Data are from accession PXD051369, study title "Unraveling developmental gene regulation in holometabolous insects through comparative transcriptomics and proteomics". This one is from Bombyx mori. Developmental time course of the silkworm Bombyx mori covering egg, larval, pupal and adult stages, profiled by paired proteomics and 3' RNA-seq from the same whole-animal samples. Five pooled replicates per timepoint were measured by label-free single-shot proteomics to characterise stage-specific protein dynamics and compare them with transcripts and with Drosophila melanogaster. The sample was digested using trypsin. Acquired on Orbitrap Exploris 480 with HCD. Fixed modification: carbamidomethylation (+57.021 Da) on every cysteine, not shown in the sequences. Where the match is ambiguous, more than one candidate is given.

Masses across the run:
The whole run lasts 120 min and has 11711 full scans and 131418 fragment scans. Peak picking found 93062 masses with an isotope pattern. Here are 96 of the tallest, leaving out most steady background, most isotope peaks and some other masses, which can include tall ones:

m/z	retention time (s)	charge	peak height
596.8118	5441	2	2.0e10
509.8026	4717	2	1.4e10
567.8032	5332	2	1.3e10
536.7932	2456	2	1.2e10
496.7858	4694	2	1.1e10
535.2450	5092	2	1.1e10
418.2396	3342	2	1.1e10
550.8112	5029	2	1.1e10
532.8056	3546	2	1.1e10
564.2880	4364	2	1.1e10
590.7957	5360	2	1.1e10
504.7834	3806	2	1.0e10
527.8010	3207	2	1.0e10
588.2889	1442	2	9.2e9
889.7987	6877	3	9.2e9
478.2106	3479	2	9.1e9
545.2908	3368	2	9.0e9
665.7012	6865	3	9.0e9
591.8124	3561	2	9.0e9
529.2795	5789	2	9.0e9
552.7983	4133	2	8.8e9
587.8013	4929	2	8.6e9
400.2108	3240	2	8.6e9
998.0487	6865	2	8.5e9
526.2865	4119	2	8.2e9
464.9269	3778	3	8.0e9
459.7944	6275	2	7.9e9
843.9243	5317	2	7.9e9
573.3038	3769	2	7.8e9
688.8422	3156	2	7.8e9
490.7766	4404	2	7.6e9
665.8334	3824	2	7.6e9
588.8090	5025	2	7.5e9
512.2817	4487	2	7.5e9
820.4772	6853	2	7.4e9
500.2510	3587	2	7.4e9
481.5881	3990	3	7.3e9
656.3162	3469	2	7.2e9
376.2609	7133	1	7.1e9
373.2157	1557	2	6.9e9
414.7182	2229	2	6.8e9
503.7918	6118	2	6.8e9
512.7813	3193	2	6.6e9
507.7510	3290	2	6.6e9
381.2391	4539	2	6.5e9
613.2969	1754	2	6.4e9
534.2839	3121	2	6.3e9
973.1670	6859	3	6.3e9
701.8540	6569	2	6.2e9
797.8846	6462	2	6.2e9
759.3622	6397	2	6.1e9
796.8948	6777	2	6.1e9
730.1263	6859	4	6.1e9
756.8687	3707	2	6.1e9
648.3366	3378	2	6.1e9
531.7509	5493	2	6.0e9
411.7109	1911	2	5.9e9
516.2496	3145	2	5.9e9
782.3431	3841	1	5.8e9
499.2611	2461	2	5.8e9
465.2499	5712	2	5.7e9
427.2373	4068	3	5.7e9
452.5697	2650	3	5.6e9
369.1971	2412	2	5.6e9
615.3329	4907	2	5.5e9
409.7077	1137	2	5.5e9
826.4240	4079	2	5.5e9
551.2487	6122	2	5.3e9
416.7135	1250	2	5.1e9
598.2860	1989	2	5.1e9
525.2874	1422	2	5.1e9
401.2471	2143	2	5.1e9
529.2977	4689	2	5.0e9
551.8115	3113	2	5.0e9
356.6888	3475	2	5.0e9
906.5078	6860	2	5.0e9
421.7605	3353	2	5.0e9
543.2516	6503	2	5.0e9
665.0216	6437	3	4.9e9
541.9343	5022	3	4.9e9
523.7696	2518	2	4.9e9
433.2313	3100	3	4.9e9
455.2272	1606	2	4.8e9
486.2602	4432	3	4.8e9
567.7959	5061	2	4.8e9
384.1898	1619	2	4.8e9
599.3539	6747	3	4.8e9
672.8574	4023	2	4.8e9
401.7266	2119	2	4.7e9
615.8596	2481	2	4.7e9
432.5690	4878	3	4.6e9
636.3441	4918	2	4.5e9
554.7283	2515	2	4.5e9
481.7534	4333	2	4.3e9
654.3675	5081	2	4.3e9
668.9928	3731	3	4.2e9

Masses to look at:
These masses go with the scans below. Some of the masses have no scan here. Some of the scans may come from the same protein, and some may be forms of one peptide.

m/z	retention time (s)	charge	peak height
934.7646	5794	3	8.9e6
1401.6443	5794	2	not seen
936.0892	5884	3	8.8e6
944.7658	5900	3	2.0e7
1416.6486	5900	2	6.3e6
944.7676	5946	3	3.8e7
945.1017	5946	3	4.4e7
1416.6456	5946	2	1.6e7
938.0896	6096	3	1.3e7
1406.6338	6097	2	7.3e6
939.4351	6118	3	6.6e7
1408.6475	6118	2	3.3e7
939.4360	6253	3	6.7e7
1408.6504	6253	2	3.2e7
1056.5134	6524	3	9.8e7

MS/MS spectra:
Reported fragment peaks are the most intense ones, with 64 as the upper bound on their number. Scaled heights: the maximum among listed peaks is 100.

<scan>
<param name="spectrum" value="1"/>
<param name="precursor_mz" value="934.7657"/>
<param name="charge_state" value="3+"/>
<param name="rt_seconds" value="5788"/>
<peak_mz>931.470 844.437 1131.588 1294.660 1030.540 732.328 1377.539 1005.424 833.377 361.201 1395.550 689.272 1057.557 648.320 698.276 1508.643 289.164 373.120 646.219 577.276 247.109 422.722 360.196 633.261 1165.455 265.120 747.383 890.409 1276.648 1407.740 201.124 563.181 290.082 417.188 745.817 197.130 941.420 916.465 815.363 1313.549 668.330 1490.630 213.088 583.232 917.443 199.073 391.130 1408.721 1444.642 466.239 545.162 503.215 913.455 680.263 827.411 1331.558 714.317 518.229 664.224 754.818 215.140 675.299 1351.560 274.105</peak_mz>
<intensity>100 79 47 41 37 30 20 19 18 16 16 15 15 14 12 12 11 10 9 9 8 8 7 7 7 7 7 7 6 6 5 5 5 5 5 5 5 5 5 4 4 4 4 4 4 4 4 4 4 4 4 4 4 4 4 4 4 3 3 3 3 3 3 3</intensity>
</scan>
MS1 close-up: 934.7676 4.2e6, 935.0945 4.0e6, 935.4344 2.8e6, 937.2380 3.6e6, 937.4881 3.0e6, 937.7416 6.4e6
Ion assignments: 361.20 y2+, 577.28 y4+, 648.32 y5+, 747.38 y6+, 844.44 y7+, 422.72 y7++, 931.47 y8+, 466.24 y8++, 1030.54 y9+, 1131.59 y10+, 1294.66 y11+, 1407.74 y12+, 417.19 b3+, 518.23 b4+, 633.26 b5+, 732.33 b6+, 833.38 b7+, 890.41 b8+, 1005.42 b9+, 503.22 b9++, 1165.46 b10+, 583.23 b10++, 1395.55 b12+, 698.28 b12++, 1508.64 b13+, 754.82 b13++, 827.41 y7-NH3+, 913.46 y8-H2O+, 1276.65 y11-H2O+, 714.32 b6-H2O+, 815.36 b7-H2O+, 1377.54 b12-H2O+, 689.27 b12-H2O++, 1490.63 b13-H2O+, 745.82 b13-H2O++, 197.13 int(PV), 201.12 int(VT), 215.14 int(TL), 247.11 int(YT-H2O), 265.12 int(YT), 274.11 int(TGD), 290.08 int(CE), 373.12 int(CET-H2O), 391.13 int(CET)
Ranking: {"(+27.99)-KMETDVTGDCETLYTVSPVASEWR": "55%", "KMET(+27.99)DVTGDCETLYTVSPVASEWR": "20%"}
The doubt is over which residue is modified.
Protein: Vitellogenin (VG, Q27309), if the peptide is right

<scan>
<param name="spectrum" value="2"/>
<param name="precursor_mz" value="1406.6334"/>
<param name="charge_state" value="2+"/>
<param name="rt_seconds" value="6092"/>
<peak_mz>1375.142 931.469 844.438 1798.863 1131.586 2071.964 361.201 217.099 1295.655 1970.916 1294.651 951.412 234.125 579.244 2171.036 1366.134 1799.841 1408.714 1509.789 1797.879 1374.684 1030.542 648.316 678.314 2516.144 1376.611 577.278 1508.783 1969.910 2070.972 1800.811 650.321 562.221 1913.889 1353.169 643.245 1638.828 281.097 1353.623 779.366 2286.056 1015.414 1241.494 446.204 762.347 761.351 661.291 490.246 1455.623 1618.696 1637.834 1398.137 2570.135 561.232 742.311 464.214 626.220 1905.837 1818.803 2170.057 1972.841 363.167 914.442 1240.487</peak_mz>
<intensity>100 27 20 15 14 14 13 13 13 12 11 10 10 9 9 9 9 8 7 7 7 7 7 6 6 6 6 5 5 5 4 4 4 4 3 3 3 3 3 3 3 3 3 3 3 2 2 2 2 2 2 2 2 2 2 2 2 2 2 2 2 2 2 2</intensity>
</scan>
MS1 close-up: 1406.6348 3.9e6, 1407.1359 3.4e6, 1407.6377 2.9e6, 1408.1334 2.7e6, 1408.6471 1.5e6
Ion assignments: 361.20 y2+, 490.25 y3+, 577.28 y4+, 648.32 y5+, 844.44 y7+, 931.47 y8+, 1030.54 y9+, 1131.59 y10+, 1294.65 y11+, 1508.78 y13+, 1637.83 y14+, 1797.88 y15+, 1969.91 y17+, 2070.97 y18+, 2170.06 y19+, 643.25 b5+, 742.31 b6+, 1015.41 b9+, 914.44 y8-NH3+, 363.17 b3-CH4SO+, 464.21 b4-CH4SO+, 579.24 b5-CH4SO+, 626.22 b5-NH3+, 678.31 b6-CH4SO+, 779.37 b7-CH4SO+, 951.41 b9-CH4SO+, 1240.49 b11-CH4SO+, 1398.14 parent-NH3++, 1241.49 b11-CH4SO+ iso1, 1295.66 y11+ iso1, 1509.79 y13+ iso1, 1638.83 y14+ iso1
Ranking: {"KM(+15.99)ETDVTGDCETLYTVSPVASEWR, carrying a sodium ion in place of a proton (+21.982 Da) at an undetermined site": "90%"}
Protein: Vitellogenin (VG, Q27309)

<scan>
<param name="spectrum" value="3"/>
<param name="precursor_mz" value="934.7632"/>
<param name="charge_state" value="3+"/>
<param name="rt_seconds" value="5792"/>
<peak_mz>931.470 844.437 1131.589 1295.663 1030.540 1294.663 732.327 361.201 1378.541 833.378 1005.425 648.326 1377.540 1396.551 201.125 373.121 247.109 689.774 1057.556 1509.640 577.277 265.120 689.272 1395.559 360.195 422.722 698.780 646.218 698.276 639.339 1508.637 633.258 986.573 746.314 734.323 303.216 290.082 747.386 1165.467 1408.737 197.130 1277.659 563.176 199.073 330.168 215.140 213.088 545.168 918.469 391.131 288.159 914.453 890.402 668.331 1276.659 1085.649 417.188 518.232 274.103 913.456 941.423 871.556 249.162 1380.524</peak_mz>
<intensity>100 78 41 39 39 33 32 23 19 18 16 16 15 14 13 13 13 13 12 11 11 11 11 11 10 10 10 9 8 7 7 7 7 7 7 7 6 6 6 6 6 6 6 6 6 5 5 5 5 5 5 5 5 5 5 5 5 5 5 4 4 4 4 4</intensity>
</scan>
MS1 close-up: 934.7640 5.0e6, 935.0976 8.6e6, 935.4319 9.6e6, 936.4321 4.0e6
Ion assignments: 361.20 y2+, 577.28 y4+, 747.39 y6+, 844.44 y7+, 422.72 y7++, 931.47 y8+, 1030.54 y9+, 1131.59 y10+, 1294.66 y11+, 417.19 b3+, 518.23 b4+, 633.26 b5+, 732.33 b6+, 833.38 b7+, 890.40 b8+, 1005.43 b9+, 1165.47 b10+, 1395.56 b12+, 698.28 b12++, 1508.64 b13+, 913.46 y8-H2O+, 914.45 y8-NH3+, 1377.54 b12-H2O+, 689.27 b12-H2O++, 689.77 b12-NH3++, 746.31 b13-NH3++, 197.13 int(PV), 201.13 int(VT), 215.14 int(TL), 247.11 int(YT-H2O), 265.12 int(YT), 274.10 int(TGD), 288.16 int(TVS), 290.08 int(CE), 373.12 int(CET-H2O), 391.13 int(CET), 698.78 b12++ iso1, 1295.66 y11+ iso1, 1378.54 b12-H2O+ iso1, 1396.55 b12+ iso1, 1509.64 b13+ iso1
Ranking: {"(+27.99)-KMETDVTGDCETLYTVSPVASEWR": "50%", "KMET(+27.99)DVTGDCETLYTVSPVASEWR": "15%", "K(+27.99)METDVTGDCETLYTVSPVASEWR": "15%"}
The doubt is over which residue is modified.
Protein: Vitellogenin (VG, Q27309), if the peptide is right

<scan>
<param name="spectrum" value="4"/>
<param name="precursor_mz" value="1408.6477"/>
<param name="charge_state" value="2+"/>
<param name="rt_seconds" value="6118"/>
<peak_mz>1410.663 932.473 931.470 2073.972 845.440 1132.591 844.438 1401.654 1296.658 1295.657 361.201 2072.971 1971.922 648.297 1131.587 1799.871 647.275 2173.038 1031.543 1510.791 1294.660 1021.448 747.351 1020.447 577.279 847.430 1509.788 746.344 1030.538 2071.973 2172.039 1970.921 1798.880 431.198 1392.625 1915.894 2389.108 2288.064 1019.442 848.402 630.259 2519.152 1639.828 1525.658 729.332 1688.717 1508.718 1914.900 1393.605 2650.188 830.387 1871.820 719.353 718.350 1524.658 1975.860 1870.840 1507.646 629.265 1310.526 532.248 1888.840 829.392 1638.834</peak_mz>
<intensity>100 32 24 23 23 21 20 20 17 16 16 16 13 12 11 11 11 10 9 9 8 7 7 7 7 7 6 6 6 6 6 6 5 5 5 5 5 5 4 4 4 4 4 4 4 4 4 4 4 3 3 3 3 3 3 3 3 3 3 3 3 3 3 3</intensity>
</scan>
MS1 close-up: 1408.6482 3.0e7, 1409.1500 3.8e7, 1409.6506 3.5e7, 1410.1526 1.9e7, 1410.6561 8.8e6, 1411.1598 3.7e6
Against scan 2, this peptide measures about 4.03 Da heavier. The peaks in common include that scan's y2+, y4+, y7+, y8+, y9+, y10+ and y11+. Shifted by that mass: that scan's b5+ to 647.28, b6+ to 746.34, b9+ to 1019.44.
Ion assignments: 361.20 y2+, 577.28 y4+, 844.44 y7+, 931.47 y8+, 1030.54 y9+, 1131.59 y10+, 1294.66 y11+, 431.20 b3+, 532.25 b4+, 647.28 b5+, 746.34 b6+, 1019.44 b9+, 629.27 b5-H2O+, 718.35 a6+
Ranking: {"K(+42.01)METDVTGDCETLYTVSPVASEWR": "70%", "(+42.01)-KMETDVTGDCETLYTVSPVASEWR": "15%"}
The doubt is over which residue is modified.
Protein: Vitellogenin (VG, Q27309)

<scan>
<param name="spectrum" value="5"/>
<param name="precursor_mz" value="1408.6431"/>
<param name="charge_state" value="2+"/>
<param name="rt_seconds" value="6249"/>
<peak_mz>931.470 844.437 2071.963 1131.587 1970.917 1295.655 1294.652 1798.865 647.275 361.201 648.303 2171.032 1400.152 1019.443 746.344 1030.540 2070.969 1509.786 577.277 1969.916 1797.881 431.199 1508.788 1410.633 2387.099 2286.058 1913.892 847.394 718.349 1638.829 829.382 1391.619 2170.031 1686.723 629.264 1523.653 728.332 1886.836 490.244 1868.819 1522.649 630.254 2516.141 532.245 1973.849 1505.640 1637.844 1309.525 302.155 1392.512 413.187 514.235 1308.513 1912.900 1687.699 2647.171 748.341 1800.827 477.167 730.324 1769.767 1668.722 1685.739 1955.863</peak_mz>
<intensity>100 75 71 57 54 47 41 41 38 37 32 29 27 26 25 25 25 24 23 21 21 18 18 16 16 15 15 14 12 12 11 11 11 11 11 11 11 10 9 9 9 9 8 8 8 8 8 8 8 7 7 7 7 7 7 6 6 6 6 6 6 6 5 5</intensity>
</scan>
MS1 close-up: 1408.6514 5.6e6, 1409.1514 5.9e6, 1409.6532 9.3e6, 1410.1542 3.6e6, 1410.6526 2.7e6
Relative to scan 2, the neutral mass is about 4.02 Da heavier. Shared peaks include scan 2's y8+, y9+, y10+, y11+, y13+, y17+, y18+ and y19+. Moved by the same mass: that scan's b5+ to 647.28, b6+ to 746.34, b9+ to 1019.44.
Ion assignments: 361.20 y2+, 490.24 y3+, 577.28 y4+, 844.44 y7+, 931.47 y8+, 1030.54 y9+, 1131.59 y10+, 1294.65 y11+, 1508.79 y13+, 1912.90 y16+, 1969.92 y17+, 2070.97 y18+, 2170.03 y19+, 302.16 b2+, 431.20 b3+, 532.25 b4+, 647.28 b5+, 746.34 b6+, 847.39 b7+, 1019.44 b9+, 1308.51 b11+, 1522.65 b13+, 413.19 b3-H2O+, 514.24 b4-H2O+, 629.26 b5-H2O+, 630.25 b5-NH3+, 728.33 b6-H2O+, 829.38 b7-H2O+, 1868.82 b16-NH3+, 718.35 a6+, 477.17 int(METD), 1295.66 y11+ iso1, 1309.53 b11+ iso1, 1509.79 y13+ iso1, 1523.65 b13+ iso1, 1913.89 y16+ iso1
Ranking: {"(+42.01)-KMETDVTGDCETLYTVSPVASEWR": "90%"}
Protein: Vitellogenin (VG, Q27309)

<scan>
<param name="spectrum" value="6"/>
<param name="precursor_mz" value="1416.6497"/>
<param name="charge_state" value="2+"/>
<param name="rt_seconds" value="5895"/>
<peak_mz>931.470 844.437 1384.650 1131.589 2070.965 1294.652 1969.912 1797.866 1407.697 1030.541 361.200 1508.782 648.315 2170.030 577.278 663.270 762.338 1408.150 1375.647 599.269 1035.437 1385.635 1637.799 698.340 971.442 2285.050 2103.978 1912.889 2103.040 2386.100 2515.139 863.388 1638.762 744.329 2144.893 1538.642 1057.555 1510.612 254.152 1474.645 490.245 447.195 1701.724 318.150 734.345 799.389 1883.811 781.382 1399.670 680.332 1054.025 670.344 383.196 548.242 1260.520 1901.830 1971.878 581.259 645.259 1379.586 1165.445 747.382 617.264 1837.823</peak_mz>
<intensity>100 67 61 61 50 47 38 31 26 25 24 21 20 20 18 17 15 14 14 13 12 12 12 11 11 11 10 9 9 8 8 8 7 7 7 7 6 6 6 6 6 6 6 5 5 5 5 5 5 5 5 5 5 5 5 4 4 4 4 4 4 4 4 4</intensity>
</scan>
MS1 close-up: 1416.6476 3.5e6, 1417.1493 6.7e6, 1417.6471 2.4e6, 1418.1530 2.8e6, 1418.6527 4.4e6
Against scan 5, the neutral mass is about 16.01 Da heavier. The peaks in common include that scan's y9+, y10+, y11+, y13+, y16+, y17+, y18+ and y19+. Shifted by that mass: scan 5's b7+ to 863.39, b9+ to 1035.44, b13+ to 1538.64.
Ion assignments: 361.20 y2+, 490.25 y3+, 577.28 y4+, 648.32 y5+, 747.38 y6+, 844.44 y7+, 931.47 y8+, 1030.54 y9+, 1131.59 y10+, 1294.65 y11+, 1508.78 y13+, 1797.87 y15+, 1912.89 y16+, 1969.91 y17+, 2070.97 y18+, 2170.03 y19+, 2285.05 y20+, 2386.10 y21+, 2515.14 y22+, 318.15 b2+, 447.20 b3+, 548.24 b4+, 663.27 b5+, 762.34 b6+, 863.39 b7+, 1035.44 b9+, 1538.64 b13+, 1701.72 b14+, 1901.83 b16+, 254.15 b2-CH4SO+, 383.20 b3-CH4SO+, 599.27 b5-CH4SO+, 645.26 b5-H2O+, 698.34 b6-CH4SO+, 744.33 b6-H2O+, 799.39 b7-CH4SO+, 971.44 b9-CH4SO+, 1260.52 b11-CH4SO+, 1474.65 b13-CH4SO+, 1837.82 b16-CH4SO+, 1883.81 b16-H2O+, 734.35 a6+, 1384.65 parent-CH4SO++
Ranking: {"(+42.01)-KM(+15.99)ETDVTGDCETLYTVSPVASEWR": "90%"}
Protein: Vitellogenin (VG, Q27309)

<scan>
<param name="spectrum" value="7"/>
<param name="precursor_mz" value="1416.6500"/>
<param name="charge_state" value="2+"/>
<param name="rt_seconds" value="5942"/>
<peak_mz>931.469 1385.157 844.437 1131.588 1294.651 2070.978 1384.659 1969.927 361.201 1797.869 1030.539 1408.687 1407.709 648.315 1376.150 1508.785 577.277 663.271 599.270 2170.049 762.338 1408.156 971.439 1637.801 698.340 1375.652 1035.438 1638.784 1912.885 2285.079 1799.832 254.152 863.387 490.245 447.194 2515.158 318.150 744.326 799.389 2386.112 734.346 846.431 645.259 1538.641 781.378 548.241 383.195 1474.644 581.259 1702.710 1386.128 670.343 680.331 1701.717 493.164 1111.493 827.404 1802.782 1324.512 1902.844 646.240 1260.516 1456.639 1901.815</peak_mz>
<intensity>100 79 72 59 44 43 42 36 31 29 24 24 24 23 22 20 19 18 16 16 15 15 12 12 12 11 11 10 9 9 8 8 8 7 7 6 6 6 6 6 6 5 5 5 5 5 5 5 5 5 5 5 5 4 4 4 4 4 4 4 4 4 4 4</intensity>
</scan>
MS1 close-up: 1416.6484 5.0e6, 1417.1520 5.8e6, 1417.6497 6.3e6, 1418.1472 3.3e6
Same precursor as scan 6. The peaks in common include that scan's y10+, y11+, y13+, y15+, y16+, y17+, y21+ and y22+.
Ion assignments: 361.20 y2+, 490.25 y3+, 577.28 y4+, 648.32 y5+, 844.44 y7+, 931.47 y8+, 1030.54 y9+, 1131.59 y10+, 1294.65 y11+, 1508.79 y13+, 1797.87 y15+, 1912.89 y16+, 1969.93 y17+, 2386.11 y21+, 2515.16 y22+, 318.15 b2+, 447.19 b3+, 548.24 b4+, 663.27 b5+, 762.34 b6+, 863.39 b7+, 1035.44 b9+, 1324.51 b11+, 1538.64 b13+, 1701.72 b14+, 1901.82 b16+, 827.40 y7-NH3+, 254.15 b2-CH4SO+, 383.20 b3-CH4SO+, 599.27 b5-CH4SO+, 645.26 b5-H2O+, 646.24 b5-NH3+, 698.34 b6-CH4SO+, 744.33 b6-H2O+, 799.39 b7-CH4SO+, 971.44 b9-CH4SO+, 1260.52 b11-CH4SO+, 1474.64 b13-CH4SO+, 734.35 a6+, 493.16 int(M(+15.99)ETD), 1702.71 b14+ iso1
Ranking: {"(+42.01)-KM(+15.99)ETDVTGDCETLYTVSPVASEWR": "90%"}
Protein: Vitellogenin (VG, Q27309)

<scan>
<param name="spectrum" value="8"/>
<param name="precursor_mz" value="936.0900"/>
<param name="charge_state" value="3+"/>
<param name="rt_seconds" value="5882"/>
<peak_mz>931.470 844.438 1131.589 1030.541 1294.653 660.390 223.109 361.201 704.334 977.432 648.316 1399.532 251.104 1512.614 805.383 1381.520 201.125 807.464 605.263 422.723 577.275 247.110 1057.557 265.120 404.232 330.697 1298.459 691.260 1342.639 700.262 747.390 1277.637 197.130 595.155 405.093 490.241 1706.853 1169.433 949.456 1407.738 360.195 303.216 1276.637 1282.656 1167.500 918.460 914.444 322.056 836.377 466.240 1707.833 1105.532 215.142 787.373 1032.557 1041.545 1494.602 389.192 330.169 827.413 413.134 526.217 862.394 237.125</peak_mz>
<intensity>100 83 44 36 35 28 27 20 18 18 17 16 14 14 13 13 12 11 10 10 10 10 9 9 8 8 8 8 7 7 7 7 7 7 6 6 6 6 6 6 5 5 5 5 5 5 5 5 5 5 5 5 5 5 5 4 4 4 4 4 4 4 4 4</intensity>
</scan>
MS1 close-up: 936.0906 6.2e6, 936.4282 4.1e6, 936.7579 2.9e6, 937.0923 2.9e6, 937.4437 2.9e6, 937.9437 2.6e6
Ion assignments: nothing assigned
Ranking: unidentified

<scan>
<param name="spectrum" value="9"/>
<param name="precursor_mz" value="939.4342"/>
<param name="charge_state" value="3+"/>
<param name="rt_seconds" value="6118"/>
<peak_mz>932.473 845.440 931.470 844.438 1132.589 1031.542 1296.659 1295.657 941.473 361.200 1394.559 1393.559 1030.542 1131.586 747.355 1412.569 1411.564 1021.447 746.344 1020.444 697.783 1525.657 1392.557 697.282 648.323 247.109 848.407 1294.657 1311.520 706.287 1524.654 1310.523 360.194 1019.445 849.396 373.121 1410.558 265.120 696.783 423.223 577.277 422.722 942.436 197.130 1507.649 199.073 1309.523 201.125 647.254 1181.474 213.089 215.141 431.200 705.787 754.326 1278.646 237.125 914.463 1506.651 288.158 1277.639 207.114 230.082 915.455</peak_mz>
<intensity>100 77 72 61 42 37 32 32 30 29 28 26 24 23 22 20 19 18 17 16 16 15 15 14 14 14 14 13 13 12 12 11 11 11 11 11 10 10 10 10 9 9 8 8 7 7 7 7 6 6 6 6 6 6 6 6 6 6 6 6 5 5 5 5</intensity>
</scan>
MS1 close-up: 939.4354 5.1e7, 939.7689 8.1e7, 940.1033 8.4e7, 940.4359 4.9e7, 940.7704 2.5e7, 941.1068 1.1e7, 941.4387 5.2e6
Ion assignments: 361.20 y2+, 577.28 y4+, 648.32 y5+, 844.44 y7+, 422.72 y7++, 931.47 y8+, 1030.54 y9+, 1131.59 y10+, 1294.66 y11+, 431.20 b3+, 746.34 b6+, 1019.45 b9+, 1277.64 y11-NH3+, 288.16 int(TVS), 1278.65 y11-NH3+ iso1
Ranking: {"(+42.01)-KMETDVTGDCETLYTVSPVASEWR": "25%", "K(+42.01)METDVTGDCETLYTVSPVASEWR": "15%"}
The doubt is over which residue is modified.
Protein: Vitellogenin (VG, Q27309), if the peptide is right

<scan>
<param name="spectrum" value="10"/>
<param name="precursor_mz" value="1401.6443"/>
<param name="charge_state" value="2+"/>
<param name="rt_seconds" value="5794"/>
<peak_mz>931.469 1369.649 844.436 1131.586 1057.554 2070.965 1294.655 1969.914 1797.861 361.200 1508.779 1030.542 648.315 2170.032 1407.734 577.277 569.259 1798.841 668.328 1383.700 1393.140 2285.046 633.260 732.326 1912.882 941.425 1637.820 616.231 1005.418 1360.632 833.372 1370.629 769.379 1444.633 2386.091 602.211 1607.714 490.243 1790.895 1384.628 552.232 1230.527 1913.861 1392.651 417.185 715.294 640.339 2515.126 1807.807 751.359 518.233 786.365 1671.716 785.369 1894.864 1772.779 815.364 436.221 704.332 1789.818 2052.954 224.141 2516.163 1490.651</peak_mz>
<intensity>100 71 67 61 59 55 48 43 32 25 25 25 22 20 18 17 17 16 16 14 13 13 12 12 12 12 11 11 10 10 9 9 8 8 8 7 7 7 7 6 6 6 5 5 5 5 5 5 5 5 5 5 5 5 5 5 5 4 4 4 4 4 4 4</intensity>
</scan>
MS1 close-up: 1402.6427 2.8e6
Ion assignments: 361.20 y2+, 490.24 y3+, 577.28 y4+, 648.32 y5+, 844.44 y7+, 931.47 y8+, 1030.54 y9+, 1131.59 y10+, 1294.66 y11+, 1407.73 y12+, 1508.78 y13+, 1637.82 y14+, 1797.86 y15+, 1912.88 y16+, 1969.91 y17+, 2070.97 y18+, 2170.03 y19+, 2285.05 y20+, 2386.09 y21+, 2515.13 y22+, 417.19 b3+, 518.23 b4+, 633.26 b5+, 732.33 b6+, 833.37 b7+, 1005.42 b9+, 1671.72 b14+, 1894.86 y16-H2O+, 2052.95 y18-H2O+, 616.23 b5-NH3+, 715.29 b6-NH3+, 815.36 b7-H2O+, 704.33 a6+, 1392.65 parent-H2O++, 1393.14 parent-NH3++
Ranking: {"K(+27.99)METDVTGDCETLYTVSPVASEWR": "45%", "(+27.99)-KMETDVTGDCETLYTVSPVASEWR": "45%"}
The doubt is over which residue is modified.
Protein: Vitellogenin (VG, Q27309)

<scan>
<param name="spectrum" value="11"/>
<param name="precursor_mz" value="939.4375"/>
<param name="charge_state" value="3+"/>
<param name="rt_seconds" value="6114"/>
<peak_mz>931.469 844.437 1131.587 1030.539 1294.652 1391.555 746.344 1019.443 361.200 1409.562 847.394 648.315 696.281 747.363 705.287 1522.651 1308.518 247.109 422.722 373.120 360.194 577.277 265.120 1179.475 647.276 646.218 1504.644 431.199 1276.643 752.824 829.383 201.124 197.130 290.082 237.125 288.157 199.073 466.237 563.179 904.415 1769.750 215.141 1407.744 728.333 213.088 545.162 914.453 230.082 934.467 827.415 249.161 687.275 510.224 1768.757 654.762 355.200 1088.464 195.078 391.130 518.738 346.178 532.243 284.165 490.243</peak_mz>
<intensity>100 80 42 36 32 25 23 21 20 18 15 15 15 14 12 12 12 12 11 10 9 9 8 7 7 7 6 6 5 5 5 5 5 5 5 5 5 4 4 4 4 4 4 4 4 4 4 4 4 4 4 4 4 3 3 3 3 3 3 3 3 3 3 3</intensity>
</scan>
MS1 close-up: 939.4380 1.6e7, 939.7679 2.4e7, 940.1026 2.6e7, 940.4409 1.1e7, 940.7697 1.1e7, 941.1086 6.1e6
Relative to scan 2, this peptide measures about 4.04 Da heavier. Shared peaks include scan 2's y3+, y4+, y5+, y7+, y8+, y9+, y10+ and y11+. Shifted by that mass: that scan's b5+ to 647.28, b6+ to 746.34, b9+ to 1019.44.
Ion assignments: 361.20 y2+, 490.24 y3+, 577.28 y4+, 648.32 y5+, 844.44 y7+, 422.72 y7++, 931.47 y8+, 466.24 y8++, 1030.54 y9+, 1131.59 y10+, 1294.65 y11+, 1407.74 y12+, 431.20 b3+, 532.24 b4+, 647.28 b5+, 746.34 b6+, 847.39 b7+, 904.42 b8+, 1019.44 b9+, 510.22 b9++, 1179.48 b10+, 1308.52 b11+, 654.76 b11++, 1409.56 b12+, 705.29 b12++, 1522.65 b13+, 827.42 y7-NH3+, 1276.64 y11-H2O+, 728.33 b6-H2O+, 829.38 b7-H2O+, 1391.56 b12-H2O+, 696.28 b12-H2O++, 1504.64 b13-H2O+, 752.82 b13-H2O++, 1768.76 b15-H2O+, 1769.75 b15-NH3+, 197.13 int(PV), 201.12 int(VT), 215.14 int(TL), 237.13 int(YT-CO), 247.11 int(YT-H2O), 265.12 int(YT), 284.17 int(VSP), 288.16 int(TVS), 290.08 int(CE), 355.20 int(SPVA), 373.12 int(CET-H2O), 391.13 int(CET)
Ranking: {"(+26.02)-KM(+15.99)ETDVTGDCETLYTVSPVASEWR": "70%"}
Protein: Vitellogenin (VG, Q27309), if the peptide is right

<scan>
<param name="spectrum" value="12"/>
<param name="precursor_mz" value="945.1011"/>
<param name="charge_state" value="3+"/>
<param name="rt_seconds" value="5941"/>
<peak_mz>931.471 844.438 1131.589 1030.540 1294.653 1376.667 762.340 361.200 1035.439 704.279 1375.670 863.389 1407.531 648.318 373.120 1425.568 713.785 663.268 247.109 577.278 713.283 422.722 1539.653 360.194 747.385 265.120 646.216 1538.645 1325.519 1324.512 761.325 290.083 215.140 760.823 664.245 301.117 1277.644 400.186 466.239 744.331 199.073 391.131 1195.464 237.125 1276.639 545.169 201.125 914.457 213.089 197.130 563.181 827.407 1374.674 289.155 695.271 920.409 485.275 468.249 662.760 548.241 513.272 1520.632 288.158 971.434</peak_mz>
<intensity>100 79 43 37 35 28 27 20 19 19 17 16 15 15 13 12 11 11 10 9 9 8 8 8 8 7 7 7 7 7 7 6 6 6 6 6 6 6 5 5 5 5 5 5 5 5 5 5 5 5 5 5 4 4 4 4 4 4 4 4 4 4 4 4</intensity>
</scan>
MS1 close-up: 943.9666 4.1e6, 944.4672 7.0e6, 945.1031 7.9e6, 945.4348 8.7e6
Ion assignments: nothing assigned
Ranking: no reliable match

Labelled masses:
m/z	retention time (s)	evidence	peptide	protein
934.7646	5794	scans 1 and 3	(+27.99)-KMETDVTGDCETLYTVSPVASEWR (uncertain)	VG, if the peptide is right
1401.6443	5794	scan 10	K(+27.99)METDVTGDCETLYTVSPVASEWR (site uncertain)	VG
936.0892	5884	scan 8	unassigned	-
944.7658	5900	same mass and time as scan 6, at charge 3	(+42.01)-KM(+15.99)ETDVTGDCETLYTVSPVASEWR	VG
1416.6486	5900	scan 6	(+42.01)-KM(+15.99)ETDVTGDCETLYTVSPVASEWR	VG
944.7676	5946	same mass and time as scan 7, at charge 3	(+42.01)-KM(+15.99)ETDVTGDCETLYTVSPVASEWR	VG
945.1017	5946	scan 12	unassigned	-
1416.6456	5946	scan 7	(+42.01)-KM(+15.99)ETDVTGDCETLYTVSPVASEWR	VG
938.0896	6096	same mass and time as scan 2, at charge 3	KM(+15.99)ETDVTGDCETLYTVSPVASEWR with a sodium ion in place of a proton (+21.982 Da) (unlocalised)	VG
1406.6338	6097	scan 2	KM(+15.99)ETDVTGDCETLYTVSPVASEWR and a sodium ion in place of a proton (+21.982 Da), position not fixed by the fragments	VG
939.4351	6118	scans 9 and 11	(+26.02)-KM(+15.99)ETDVTGDCETLYTVSPVASEWR (uncertain)	VG, if the peptide is right
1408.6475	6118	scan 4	K(+42.01)METDVTGDCETLYTVSPVASEWR (site uncertain)	VG
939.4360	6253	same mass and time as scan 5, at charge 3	(+42.01)-KMETDVTGDCETLYTVSPVASEWR	VG
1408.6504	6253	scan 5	(+42.01)-KMETDVTGDCETLYTVSPVASEWR	VG
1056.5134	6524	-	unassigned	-